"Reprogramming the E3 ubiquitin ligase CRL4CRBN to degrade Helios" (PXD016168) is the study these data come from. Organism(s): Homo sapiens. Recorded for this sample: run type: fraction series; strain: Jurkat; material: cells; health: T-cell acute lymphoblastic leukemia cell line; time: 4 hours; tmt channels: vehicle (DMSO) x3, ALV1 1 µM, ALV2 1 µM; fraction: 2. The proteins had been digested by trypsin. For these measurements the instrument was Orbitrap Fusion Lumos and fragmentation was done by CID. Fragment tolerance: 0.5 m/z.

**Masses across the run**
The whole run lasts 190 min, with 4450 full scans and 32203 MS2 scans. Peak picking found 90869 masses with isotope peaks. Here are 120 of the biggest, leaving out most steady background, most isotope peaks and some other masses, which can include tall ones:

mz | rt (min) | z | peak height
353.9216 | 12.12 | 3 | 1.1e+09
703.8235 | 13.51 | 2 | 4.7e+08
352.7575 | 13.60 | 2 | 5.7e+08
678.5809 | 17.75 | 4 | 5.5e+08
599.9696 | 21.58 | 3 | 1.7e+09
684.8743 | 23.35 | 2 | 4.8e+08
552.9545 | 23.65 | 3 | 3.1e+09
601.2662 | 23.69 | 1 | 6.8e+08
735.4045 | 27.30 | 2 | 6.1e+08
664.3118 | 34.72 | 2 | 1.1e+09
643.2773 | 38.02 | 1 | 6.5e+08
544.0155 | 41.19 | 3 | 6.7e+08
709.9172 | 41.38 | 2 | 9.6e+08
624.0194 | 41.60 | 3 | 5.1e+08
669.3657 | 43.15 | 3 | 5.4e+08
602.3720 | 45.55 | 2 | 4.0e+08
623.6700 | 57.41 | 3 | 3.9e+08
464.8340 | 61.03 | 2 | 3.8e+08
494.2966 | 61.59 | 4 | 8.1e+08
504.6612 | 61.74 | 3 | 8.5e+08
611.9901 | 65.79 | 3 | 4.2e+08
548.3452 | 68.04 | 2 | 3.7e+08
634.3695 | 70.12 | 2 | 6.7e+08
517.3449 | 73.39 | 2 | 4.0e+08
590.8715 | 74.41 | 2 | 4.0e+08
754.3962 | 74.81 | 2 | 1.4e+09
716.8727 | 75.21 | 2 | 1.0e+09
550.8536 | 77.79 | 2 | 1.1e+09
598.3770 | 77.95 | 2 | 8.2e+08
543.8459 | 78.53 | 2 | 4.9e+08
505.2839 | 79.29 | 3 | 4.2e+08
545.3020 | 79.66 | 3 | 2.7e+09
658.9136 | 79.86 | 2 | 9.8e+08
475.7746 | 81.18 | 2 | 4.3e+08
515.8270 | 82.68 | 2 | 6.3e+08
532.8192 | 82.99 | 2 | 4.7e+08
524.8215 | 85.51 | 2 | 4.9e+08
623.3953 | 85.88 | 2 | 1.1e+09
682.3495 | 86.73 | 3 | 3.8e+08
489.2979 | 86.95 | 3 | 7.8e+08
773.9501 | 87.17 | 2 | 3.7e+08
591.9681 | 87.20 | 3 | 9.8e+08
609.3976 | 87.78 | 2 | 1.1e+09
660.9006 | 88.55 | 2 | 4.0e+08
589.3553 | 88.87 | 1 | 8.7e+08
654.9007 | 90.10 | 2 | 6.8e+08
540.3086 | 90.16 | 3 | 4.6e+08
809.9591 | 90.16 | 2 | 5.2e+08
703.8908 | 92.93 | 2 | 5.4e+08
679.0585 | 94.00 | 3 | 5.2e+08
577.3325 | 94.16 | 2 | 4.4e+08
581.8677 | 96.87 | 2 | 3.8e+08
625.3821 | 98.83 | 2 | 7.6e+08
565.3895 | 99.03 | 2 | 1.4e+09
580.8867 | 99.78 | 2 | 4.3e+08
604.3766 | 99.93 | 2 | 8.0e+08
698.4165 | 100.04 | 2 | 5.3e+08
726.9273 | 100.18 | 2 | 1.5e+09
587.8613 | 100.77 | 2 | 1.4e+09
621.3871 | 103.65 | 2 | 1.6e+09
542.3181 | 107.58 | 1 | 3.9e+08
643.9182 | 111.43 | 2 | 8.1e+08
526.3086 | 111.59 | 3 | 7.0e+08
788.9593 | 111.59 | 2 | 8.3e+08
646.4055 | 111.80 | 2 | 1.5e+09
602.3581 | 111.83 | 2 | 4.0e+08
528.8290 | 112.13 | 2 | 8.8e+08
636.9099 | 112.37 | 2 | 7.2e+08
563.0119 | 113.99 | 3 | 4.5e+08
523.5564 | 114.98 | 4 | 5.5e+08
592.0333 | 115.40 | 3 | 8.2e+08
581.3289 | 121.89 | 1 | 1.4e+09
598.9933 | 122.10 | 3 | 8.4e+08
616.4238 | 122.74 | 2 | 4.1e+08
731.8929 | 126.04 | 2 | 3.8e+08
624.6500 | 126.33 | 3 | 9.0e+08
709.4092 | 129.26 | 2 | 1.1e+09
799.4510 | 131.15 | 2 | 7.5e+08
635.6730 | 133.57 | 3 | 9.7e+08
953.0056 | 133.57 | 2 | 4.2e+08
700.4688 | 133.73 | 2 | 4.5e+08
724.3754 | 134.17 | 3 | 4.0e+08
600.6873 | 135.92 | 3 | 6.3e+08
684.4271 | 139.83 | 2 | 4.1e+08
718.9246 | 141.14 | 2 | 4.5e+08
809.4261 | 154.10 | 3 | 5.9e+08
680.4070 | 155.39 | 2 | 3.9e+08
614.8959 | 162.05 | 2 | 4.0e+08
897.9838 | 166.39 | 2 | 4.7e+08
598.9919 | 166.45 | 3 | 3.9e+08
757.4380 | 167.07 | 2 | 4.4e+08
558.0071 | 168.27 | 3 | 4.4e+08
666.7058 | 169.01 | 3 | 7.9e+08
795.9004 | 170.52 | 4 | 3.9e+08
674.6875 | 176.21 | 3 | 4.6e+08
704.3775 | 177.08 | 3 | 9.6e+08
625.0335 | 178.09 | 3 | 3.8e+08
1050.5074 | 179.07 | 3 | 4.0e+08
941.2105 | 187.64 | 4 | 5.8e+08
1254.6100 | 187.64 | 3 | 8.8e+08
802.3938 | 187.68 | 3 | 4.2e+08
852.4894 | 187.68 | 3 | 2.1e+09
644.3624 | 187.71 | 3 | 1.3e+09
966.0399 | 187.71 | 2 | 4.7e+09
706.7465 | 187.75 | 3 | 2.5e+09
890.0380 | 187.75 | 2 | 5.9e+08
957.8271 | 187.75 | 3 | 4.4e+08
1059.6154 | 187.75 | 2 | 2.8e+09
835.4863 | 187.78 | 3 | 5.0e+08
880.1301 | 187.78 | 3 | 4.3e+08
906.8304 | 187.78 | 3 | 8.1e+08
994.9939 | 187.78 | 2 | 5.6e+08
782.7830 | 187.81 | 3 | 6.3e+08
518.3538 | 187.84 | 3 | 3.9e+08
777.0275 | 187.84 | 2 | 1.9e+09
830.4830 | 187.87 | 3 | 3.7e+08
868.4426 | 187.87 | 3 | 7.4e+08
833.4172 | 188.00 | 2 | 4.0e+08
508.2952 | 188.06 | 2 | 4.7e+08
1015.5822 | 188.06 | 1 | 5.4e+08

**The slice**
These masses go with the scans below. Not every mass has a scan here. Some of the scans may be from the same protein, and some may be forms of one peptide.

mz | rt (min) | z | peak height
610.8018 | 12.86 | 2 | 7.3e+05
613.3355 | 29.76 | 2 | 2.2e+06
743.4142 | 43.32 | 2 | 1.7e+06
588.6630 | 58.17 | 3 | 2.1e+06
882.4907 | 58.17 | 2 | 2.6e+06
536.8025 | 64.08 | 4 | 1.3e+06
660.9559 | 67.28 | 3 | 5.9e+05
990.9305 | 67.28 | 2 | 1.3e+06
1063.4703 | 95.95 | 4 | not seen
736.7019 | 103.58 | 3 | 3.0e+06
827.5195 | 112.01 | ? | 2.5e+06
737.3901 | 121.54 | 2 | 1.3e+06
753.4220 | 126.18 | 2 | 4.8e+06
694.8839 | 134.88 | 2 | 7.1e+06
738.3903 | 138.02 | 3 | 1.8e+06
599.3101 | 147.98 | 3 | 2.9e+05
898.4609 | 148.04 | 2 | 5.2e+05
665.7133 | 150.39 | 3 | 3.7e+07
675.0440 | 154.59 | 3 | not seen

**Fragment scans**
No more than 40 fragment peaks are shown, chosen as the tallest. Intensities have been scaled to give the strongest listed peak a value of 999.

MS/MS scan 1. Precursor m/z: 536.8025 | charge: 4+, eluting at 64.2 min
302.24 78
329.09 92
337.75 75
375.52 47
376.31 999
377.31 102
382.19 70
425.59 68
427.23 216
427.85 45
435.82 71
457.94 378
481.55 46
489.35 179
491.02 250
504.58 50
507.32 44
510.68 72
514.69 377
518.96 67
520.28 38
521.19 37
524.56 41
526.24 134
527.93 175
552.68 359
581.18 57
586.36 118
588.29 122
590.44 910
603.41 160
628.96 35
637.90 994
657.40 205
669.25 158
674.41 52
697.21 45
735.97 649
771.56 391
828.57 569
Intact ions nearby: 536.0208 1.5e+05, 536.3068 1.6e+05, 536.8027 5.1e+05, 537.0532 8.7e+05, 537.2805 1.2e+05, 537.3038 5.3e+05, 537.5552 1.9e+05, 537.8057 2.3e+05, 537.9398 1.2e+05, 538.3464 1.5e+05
Fragment annotation: 376.31 (y1+ +K[TMT6plex]); 489.35 (y2+ +L); 603.41 (y3+ +N); 302.24 (y3++); 674.41 (y4+ +A); 337.75 (y4++); 435.82 (y6++ +PV); 588.29 (b8++); 637.90 (b9++ +V); 457.94 (b10+++ +P); 735.97 (b11++ +V); 491.02 (b11+++); 771.56 (b12++ +A); 514.69 (b12+++); 828.57 (b13++ +N); 590.44 (b14+++ +L); 586.36 (y3-NH3+); 657.40 (y4-NH3+); 552.68 (b7++ or b13+++); 377.31 (y1+ M+1)
Peptide: [TMT6plex]-N[Deamidated]HDHQEIAVPVANLK[TMT6plex], 75%; else [TMT6plex]-NHDHQ[Deamidated]EIAVPVANLK[TMT6plex], 20%
The fragments leave the site open.
Source protein: Nucleoplasmin-3 (NPM3, O75607)

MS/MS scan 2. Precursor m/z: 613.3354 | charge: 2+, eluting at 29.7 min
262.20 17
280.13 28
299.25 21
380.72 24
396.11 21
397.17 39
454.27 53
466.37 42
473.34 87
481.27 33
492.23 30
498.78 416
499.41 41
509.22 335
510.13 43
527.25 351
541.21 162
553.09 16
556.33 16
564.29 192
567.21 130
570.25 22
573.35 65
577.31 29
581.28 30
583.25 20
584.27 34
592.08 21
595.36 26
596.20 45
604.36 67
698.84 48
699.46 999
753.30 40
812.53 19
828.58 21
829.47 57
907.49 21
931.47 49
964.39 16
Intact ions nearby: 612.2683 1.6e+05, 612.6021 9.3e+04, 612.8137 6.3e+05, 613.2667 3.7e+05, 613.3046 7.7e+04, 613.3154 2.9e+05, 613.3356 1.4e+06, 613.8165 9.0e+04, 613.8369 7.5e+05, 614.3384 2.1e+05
Fragment annotation: 473.34 (y2+ +PK[TMT6plex]); 699.46 (y4+ +PE); 498.78 (y7++ +PSL); 527.25 (b5+); 753.30 (b7+ +PE); 584.27 (y3-H2O+); 396.11 (b4-H2O+); 397.17 (b4-NH3+); 509.22 (b5-H2O+); 299.25 (a3+); 604.36 (p-H2O++)
Peptide: NDPSLPEPK[TMT6plex], 99%
Source protein: Asparagine--tRNA ligase, cytoplasmic (NARS1, O43776)

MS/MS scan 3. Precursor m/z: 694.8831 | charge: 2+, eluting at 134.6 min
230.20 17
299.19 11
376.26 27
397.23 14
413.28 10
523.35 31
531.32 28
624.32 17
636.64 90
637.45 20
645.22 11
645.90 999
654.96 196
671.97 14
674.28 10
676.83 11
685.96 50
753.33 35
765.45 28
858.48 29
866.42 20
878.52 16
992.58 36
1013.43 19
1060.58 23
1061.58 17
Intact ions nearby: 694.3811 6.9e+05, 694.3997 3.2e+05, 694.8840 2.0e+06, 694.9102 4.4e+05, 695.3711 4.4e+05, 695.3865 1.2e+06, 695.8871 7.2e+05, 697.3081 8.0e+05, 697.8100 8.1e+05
Fragment annotation: 376.26 (y1+ +K[TMT6plex]); 523.35 (y2+ +F); 636.64 (y3+ +L); 765.45 (y4+ +E); 992.58 (y6+ +NL); 624.32 (b3+ +[TMT6plex]-S[Phospho]NL); 753.33 (b4+ +E); 866.42 (b5+ +L); 413.28 (b2-H3PO4+); 645.90 (p-H3PO4++); 685.96 (p-H2O++); 637.45 (y3+ M+1)
Peptide: [TMT6plex]-S[Phospho]NLELFK[TMT6plex], 99%
Source protein: U2 snRNP-associated SURP motif-containing protein (U2SURP, O15042)

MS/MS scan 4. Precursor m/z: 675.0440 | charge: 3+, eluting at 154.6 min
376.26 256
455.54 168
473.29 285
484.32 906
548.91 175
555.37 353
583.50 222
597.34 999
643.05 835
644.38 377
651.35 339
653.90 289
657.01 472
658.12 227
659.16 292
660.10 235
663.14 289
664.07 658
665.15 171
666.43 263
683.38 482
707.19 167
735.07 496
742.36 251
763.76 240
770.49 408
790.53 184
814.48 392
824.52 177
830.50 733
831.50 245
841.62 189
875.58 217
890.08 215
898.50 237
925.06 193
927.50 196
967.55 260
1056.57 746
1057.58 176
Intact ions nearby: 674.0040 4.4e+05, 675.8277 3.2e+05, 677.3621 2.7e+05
Fragment annotation: 484.32 (y4+); 555.37 (y5+ +A); 683.38 (y6+ +Q); 830.50 (y7+ +F); 967.55 (y8+ +H); 548.91 (y9++ +E); 644.38 (b4+); 814.48 (b6+ +LG); 927.50 (b7+ +L); 1056.57 (b8+ +E); 597.34 (b9++ +H); 735.07 (b11++ +FQ); 770.49 (b12++ +A); 875.58 (b14++ +PL); 925.06 (b15++ +V); 666.43 (y6-NH3+); 831.50 (y7+ M+1); 1057.58 (b8+ M+1)
Peptide: [TMT6plex]-S[Formyl]LGELGLEHFQAPLVR, 85%; else something unlisted, 15%
Source protein: Opioid growth factor receptor (OGFR, Q9NZT2)

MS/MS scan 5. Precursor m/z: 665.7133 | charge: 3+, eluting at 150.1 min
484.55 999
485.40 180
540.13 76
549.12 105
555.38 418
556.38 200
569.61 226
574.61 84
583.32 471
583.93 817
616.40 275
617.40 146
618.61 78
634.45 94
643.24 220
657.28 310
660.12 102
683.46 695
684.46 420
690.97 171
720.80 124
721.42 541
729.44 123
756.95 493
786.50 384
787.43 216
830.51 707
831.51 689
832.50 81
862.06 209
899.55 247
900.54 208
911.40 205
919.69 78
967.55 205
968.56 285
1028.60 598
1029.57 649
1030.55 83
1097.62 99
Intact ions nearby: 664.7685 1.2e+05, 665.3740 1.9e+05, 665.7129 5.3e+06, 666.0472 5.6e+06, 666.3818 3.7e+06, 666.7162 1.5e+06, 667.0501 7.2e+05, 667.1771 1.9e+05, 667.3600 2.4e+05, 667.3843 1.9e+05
Against scan 4, this peptide measures about 27.99 Da lighter. Shared peaks include that scan's y5+, y6+, y7+, y8+ and y9++. Moved by the same mass, divided by the ion's charge: that scan's b4+ to 616.40, b6+ to 786.50, b7+ to 899.55, b8+ to 1028.60, b9++ to 583.32.
Fragment annotation: 555.38 (y5+); 683.46 (y6+ +Q); 830.51 (y7+ +F); 967.55 (y8+ +H); 484.55 (y8++); 549.12 (y9++ +E); 616.40 (b4+); 729.44 (b5+ +L); 786.50 (b6+ +G); 899.55 (b7+ +L); 1028.60 (b8+ +E); 583.32 (b9++ +H); 657.28 (b10++ +F); 720.80 (b11++ +Q); 911.40 (b15++); 660.12 (p-H2O+++); 556.38 (y5+ M+1); 617.40 (b4+ M+1); 787.43 (b6+ M+1)
Peptide: [TMT6plex]-SLGELGLEHFQAPLVR, 99%
Source protein: Opioid growth factor receptor (OGFR, Q9NZT2)

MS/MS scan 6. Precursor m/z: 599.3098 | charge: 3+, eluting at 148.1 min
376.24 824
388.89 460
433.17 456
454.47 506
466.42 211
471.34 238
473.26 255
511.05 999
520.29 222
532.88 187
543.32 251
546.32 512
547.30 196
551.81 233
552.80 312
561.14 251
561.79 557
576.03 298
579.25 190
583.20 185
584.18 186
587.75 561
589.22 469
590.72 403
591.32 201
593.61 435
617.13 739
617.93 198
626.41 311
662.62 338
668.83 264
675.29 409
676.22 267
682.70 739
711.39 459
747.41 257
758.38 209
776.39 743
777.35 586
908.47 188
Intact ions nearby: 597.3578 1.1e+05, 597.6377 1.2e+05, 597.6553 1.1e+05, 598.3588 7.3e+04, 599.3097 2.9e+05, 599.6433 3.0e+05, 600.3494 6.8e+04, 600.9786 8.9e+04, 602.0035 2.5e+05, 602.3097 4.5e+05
Fragment annotation: 433.17 (y3+ +EER); 546.32 (y4+ +L); 675.29 (y5+ +E); 388.89 (y6++ +T); 454.47 (b6++); 561.79 (b8++ +LT); 682.70 (b10++ +EL); 511.05 (b7++ or y8++); 758.38 (b5-H2O+ or y6-H2O+); 776.39 (y6+ or b5+); 593.61 (p-H2O+++); 547.30 (y4+ M+1)
Peptide: [TMT6plex]-SC[Carbamidomethyl]SIVMLTELEER, 99%
Source protein: Receptor-type tyrosine-protein phosphatase alpha (PTPRA, P18433)

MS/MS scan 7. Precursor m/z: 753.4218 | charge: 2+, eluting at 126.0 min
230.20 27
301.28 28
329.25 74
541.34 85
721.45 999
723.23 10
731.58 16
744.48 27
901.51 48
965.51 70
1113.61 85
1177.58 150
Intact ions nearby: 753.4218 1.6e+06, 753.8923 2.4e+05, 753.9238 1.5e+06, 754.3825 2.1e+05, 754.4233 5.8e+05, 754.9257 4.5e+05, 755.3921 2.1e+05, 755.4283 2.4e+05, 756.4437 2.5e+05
Fragment annotation: 965.51 (y9+); 1177.58 (y11+ +PD); 329.25 (b1+ +[TMT6plex]-V); 541.34 (b3+ +PD); 901.51 (b7+); 301.28 (a1+)
Peptide: [TMT6plex]-VPDGM[Oxidation]VGFIIGR, 90%
Source protein: Far upstream element-binding protein 1 (FUBP1, Q96AE4)

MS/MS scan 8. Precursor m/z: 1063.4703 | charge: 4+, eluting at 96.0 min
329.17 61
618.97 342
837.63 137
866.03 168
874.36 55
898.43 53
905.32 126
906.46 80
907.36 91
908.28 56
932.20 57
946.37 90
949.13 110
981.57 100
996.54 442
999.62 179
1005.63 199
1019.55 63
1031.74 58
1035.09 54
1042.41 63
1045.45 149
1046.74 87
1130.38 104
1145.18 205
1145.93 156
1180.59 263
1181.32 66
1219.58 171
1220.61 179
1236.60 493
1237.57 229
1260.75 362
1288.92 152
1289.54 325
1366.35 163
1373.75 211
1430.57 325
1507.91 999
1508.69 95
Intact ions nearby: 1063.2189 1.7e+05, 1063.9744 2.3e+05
Fragment annotation: 898.43 (y8+); 1042.41 (y10+ +GS); 1236.60 (y12+ +PP); 618.97 (y12++); 837.63 (y16++); 866.03 (y17++ +G); 946.37 (y18++ +C[Carbamidomethyl]); 981.57 (y19++ +A); 1130.38 (y22++ +PAE); 1430.57 (y27++); 1220.61 (y35+++); 874.36 (b15++); 932.20 (b16++ +D); 996.54 (b17++ +E); 1145.18 (b20++ +PAE); 1180.59 (b21++ +A); 1260.75 (b22++ +C[Carbamidomethyl]); 1289.54 (b23++ +G); 1366.35 (b25++ +PG); 1507.91 (b27++ +PW); 1219.58 (y12-NH3+); 1237.57 (y12+ M+1)
Peptide: [TMT6plex]-SSSTDTASEHSADLEDEPAEAC[Carbamidomethyl]GPGPWPPGSTSGSYDLR picked at isotope +1, 90%
Source protein: Protein capicua homolog (CIC, Q96RK0)

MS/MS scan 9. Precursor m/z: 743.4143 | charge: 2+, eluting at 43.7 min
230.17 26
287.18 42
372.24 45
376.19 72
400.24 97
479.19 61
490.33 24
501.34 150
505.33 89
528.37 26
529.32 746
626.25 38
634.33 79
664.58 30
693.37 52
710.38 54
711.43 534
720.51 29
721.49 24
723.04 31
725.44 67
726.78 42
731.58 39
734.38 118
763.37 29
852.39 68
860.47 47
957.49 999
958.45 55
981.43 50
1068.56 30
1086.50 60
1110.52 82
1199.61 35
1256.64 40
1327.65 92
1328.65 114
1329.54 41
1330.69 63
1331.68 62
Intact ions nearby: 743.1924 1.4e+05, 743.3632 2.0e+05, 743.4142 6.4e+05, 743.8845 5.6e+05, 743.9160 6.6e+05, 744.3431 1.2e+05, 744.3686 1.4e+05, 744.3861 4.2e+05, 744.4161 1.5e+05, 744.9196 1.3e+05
Fragment annotation: 376.19 (y1+ +K[TMT6plex]); 505.33 (y2+ +E); 634.33 (y3+ +E); 763.37 (y4+ +E); 860.47 (y5+ +P); 957.49 (y6+ +P); 479.19 (y6++); 1086.50 (y7+ +E); 1199.61 (y8+ +L); 287.18 (b1+ +[TMT6plex]-G); 400.24 (b2+ +L); 529.32 (b3+ +E); 626.25 (b4+ +P); 852.39 (b6+ +PE); 981.43 (b7+ +E); 1110.52 (b8+ +E); 1068.56 (y7-H2O+); 372.24 (a2+); 501.34 (a3+); 734.38 (p-H2O++); 958.45 (y6+ M+1)
Peptide: [TMT6plex]-GLEPPEEEK[TMT6plex], 99%
Source protein: DNA (cytosine-5)-methyltransferase 3A (DNMT3A, Q9Y6K1)

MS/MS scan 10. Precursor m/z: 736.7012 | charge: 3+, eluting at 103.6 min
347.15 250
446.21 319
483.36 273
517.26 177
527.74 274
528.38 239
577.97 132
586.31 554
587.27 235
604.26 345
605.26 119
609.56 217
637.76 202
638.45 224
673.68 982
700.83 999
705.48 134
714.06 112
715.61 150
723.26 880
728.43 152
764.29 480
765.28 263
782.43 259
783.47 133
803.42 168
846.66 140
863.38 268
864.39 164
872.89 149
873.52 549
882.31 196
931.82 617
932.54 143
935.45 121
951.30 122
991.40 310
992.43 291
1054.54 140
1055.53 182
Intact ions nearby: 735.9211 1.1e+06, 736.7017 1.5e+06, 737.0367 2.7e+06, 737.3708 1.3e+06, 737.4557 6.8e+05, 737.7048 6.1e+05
Fragment annotation: 347.15 (y3+ +DGR); 446.21 (y4+ +V); 517.26 (y5+ +A); 604.26 (y6+ +S); 764.29 (y7+ +C[Carbamidomethyl]); 863.38 (y8+ +V); 991.40 (y10+ +GA); 577.97 (y11++ +Y); 932.54 (y19++); 586.31 (b3+ +[TMT6plex]-DLQ); 782.43 (b5+ +PV); 1054.54 (b9+); 609.56 (b10++ +Y); 637.76 (b11++ +G); 673.68 (b12++ +A); 723.26 (b13++ +V); 846.66 (b15++ +C[Carbamidomethyl]S); 931.82 (b17++ +AV); 872.89 (b16-H2O++); 714.06 (y15++ or b13-H2O++); 605.26 (y6+ M+1); 765.28 (y7+ M+1); 783.47 (b5+ M+1); 864.39 (y8+ M+1)
Peptide: [TMT6plex]-DLQPVGSGAYGAVC[Carbamidomethyl]SAVDGR, 99%
Source protein: Mitogen-activated protein kinase 12 (MAPK12, P53778)

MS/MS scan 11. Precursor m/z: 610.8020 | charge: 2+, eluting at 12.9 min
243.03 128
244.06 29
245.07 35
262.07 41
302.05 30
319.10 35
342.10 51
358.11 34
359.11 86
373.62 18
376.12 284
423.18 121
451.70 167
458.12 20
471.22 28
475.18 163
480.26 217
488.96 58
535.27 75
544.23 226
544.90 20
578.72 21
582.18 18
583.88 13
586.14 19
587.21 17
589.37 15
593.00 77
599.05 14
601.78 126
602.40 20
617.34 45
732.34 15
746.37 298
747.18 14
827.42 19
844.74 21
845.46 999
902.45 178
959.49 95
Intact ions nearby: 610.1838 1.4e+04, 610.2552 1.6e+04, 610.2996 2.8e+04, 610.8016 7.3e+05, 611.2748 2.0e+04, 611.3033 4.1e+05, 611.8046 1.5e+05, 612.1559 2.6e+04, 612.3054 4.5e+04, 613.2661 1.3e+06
Fragment annotation: 262.07 (y2+ +QD); 319.10 (y3+ +G); 376.12 (y4+ +G); 475.18 (y5+ +V); 617.34 (b4+); 746.37 (b5+ +E); 845.46 (b6+ +V); 902.45 (b7+ +G); 959.49 (b8+ +G); 245.07 (y2-NH3+); 302.05 (y3-NH3+); 358.11 (y4-H2O+); 359.11 (y4-NH3+); 458.12 (y5-NH3+); 471.22 (b3-H2O+); 827.42 (b6-H2O+); 601.78 (p-H2O++); 747.18 (b5+ M+1)
Peptide: [TMT6plex]-TGTQEVGGQD, 99%
Source protein: Opioid growth factor receptor (OGFR, Q9NZT2)

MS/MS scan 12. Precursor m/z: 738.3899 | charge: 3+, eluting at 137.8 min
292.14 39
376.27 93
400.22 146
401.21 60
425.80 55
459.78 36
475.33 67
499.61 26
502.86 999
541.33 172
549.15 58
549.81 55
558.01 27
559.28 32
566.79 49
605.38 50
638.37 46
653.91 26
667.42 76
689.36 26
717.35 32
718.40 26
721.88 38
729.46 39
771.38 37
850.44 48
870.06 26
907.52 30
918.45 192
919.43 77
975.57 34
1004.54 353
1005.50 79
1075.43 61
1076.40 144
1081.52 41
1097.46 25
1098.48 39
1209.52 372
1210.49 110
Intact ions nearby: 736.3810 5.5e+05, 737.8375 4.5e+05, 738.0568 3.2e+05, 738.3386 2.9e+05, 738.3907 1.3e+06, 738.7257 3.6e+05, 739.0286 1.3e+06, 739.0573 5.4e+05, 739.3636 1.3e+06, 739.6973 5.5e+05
Fragment annotation: 376.27 (y1+ +K[TMT6plex]); 475.33 (y2+ +V); 850.44 (y5+ +PDY); 425.80 (y5++); 907.52 (y6+ +G); 1004.54 (y7+ +P); 502.86 (y7++); 566.79 (y8++ +Q); 559.28 (b3+ +[TMT6plex]-ELS); 771.38 (b5+ +PD); 918.45 (b6+ +F); 1081.52 (b7+ +Y); 1209.52 (b8+ +Q); 605.38 (b8++); 653.91 (b9++ +P); 870.06 (b13++); 541.33 (b3-H2O+ or b7++); 1005.50 (y7+ M+1); 1210.49 (b8+ M+1)
Peptide: [TMT6plex]-ELSPDFYQPGPDYVK[TMT6plex], 99%
Source protein: Junctophilin-1 (JPH1, Q9HDC5)

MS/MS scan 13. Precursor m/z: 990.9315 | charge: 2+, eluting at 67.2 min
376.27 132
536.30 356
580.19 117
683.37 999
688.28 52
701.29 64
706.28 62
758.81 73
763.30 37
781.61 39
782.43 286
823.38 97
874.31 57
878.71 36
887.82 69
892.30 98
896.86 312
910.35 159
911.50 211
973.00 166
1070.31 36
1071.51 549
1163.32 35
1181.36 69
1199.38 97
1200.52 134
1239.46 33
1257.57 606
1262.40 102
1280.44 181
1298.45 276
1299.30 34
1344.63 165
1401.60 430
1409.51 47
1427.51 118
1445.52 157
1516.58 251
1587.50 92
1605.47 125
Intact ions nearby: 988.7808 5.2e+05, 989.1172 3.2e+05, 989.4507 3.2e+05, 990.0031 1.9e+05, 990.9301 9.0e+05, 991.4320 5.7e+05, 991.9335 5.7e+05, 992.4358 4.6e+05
Fragment annotation: 376.27 (y1+ +K[TMT6plex]); 536.30 (y2+ +C[Carbamidomethyl]); 683.37 (y3+ +F); 782.43 (y4+ +V); 911.50 (y5+ +E); 1071.51 (y6+ +C[Carbamidomethyl]); 1200.52 (y7+ +E); 1257.57 (y8+ +G); 1344.63 (y9+ +S); 1401.60 (y10+ +G); 701.29 (y10++); 1516.58 (y11+ +D); 758.81 (y11++); 823.38 (y12++ +E); 896.86 (y13++ +F); 580.19 (b5+); 910.35 (b9+); 1070.31 (b10+ +C[Carbamidomethyl]); 1199.38 (b11+ +E); 1298.45 (b12+ +V); 1445.52 (b13+ +F); 1605.47 (b14+ +C[Carbamidomethyl]); 1239.46 (y8-H2O+); 887.82 (y13-H2O++); 706.28 (b7-H2O+); 763.30 (b8-H2O+); 892.30 (b9-H2O+); 1181.36 (b11-H2O+); 1280.44 (b12-H2O+); 1427.51 (b13-H2O+); 1587.50 (b14-H2O+); 1299.30 (b12+ M+1)
Peptide: TSFEDGSGEC[Carbamidomethyl]EVFC[Carbamidomethyl]K[TMT6plex], 99%
Source protein: Heat shock 70 kDa protein 4L (HSPA4L, O95757)

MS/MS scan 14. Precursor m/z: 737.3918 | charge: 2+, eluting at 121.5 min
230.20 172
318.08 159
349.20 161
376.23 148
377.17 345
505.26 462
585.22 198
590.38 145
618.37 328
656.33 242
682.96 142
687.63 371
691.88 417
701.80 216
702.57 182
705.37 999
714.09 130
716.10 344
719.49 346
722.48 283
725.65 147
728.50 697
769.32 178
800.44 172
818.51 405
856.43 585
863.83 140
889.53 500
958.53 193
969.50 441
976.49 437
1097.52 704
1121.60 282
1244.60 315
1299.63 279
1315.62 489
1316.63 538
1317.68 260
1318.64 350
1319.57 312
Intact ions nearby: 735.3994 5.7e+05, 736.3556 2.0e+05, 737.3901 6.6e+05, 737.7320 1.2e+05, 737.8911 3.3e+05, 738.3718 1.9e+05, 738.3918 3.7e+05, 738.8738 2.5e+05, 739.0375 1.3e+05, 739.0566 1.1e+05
Fragment annotation: 585.22 (y4+); 656.33 (y5+ +A); 769.32 (y6+ +L); 856.43 (y7+ +S); 969.50 (y8+ +L); 1097.52 (y9+ +Q); 377.17 (b1+ +[TMT6plex]-F); 505.26 (b2+ +Q); 618.37 (b3+ +L); 705.37 (b4+ +S); 818.51 (b5+ +L); 889.53 (b6+ +A); 976.49 (b7+ +S); 1299.63 (b9+ +YC[Carbamidomethyl]); 318.08 (y2-NH3+); 376.23 (y6-H2O++); 800.44 (b5-H2O+); 958.53 (b7-H2O+); 1121.60 (b8-H2O+); 349.20 (a1+); 590.38 (a3+); 728.50 (p-H2O++)
Peptide: [TMT6plex]-FQLSLASYC[Carbamidomethyl]R, 99%
Source protein: SMC5-SMC6 complex localization factor protein 2 (SLF2, Q8IX21)

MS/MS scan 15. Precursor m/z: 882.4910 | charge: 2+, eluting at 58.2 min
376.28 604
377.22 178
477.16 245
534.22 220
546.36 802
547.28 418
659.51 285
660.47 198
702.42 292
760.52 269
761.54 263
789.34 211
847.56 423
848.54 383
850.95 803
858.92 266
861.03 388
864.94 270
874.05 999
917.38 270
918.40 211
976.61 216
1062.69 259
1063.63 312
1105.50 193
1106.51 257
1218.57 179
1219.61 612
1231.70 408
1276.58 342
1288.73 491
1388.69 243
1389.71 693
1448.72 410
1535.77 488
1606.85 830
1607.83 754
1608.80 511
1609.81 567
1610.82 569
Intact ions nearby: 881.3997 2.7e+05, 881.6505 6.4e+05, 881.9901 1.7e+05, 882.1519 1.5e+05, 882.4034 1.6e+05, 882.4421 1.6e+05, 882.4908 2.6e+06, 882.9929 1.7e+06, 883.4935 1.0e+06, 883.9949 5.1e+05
Fragment annotation: 376.28 (y1+ +K[TMT6plex]); 546.36 (y3+ +GL); 659.51 (y4+ +L); 760.52 (y5+ +T); 847.56 (y6+ +S); 1062.69 (y8+ +SQ); 477.16 (b2+ +[TMT6plex]-SC[Carbamidomethyl]); 534.22 (b3+ +G); 702.42 (b5+ +PA); 789.34 (b6+ +S); 917.38 (b7+ +Q); 1105.50 (b9+ +ST); 1218.57 (b10+ +L); 1388.69 (b12+ +GL); 377.22 (y1+ M+1)
Peptide: [TMT6plex]-SC[Carbamidomethyl]GPASQSTLGLK[TMT6plex], 99%
Source protein: Nucleolar and spindle-associated protein 1 (NUSAP1, Q9BXS6)

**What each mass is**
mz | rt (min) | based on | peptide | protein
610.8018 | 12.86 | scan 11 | [TMT6plex]-TGTQEVGGQD | OGFR
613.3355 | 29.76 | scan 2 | NDPSLPEPK[TMT6plex] | NARS1
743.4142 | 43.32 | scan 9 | [TMT6plex]-GLEPPEEEK[TMT6plex] | DNMT3A
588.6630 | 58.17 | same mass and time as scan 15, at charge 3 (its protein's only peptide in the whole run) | [TMT6plex]-SC[Carbamidomethyl]GPASQSTLGLK[TMT6plex] | NUSAP1 (rests on one peptide)
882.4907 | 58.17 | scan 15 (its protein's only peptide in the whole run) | [TMT6plex]-SC[Carbamidomethyl]GPASQSTLGLK[TMT6plex] | NUSAP1 (rests on one peptide)
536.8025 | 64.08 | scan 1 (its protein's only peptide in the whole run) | [TMT6plex]-N[Deamidated]HDHQEIAVPVANLK[TMT6plex] (site uncertain) | NPM3 (rests on one peptide)
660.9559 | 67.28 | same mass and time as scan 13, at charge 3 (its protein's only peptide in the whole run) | TSFEDGSGEC[Carbamidomethyl]EVFC[Carbamidomethyl]K[TMT6plex] | HSPA4L (rests on one peptide)
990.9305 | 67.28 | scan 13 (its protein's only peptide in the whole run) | TSFEDGSGEC[Carbamidomethyl]EVFC[Carbamidomethyl]K[TMT6plex] | HSPA4L (rests on one peptide)
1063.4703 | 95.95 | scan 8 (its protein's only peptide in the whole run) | [TMT6plex]-SSSTDTASEHSADLEDEPAEAC[Carbamidomethyl]GPGPWPPGSTSGSYDLR picked at isotope +1 | CIC (rests on one peptide)
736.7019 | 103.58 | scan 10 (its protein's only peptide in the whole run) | [TMT6plex]-DLQPVGSGAYGAVC[Carbamidomethyl]SAVDGR | MAPK12 (rests on one peptide)
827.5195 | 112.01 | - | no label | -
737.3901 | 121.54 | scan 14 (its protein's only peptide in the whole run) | [TMT6plex]-FQLSLASYC[Carbamidomethyl]R | SLF2 (rests on one peptide)
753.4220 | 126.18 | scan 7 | [TMT6plex]-VPDGM[Oxidation]VGFIIGR | FUBP1
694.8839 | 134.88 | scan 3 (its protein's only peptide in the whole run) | [TMT6plex]-S[Phospho]NLELFK[TMT6plex] | U2SURP (rests on one peptide)
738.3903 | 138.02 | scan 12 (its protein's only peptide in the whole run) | [TMT6plex]-ELSPDFYQPGPDYVK[TMT6plex] | JPH1 (rests on one peptide)
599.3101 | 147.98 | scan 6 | [TMT6plex]-SC[Carbamidomethyl]SIVMLTELEER | PTPRA
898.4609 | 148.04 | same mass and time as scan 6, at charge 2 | [TMT6plex]-SC[Carbamidomethyl]SIVMLTELEER | PTPRA
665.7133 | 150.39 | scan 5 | [TMT6plex]-SLGELGLEHFQAPLVR | OGFR
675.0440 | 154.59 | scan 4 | [TMT6plex]-S[Formyl]LGELGLEHFQAPLVR | OGFR

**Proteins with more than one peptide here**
- Scans 4, 5 and 11: 2 peptides of Opioid growth factor receptor (OGFR, Q9NZT2). These scans cover residues 219-234 and 426-435 of its 677 residues.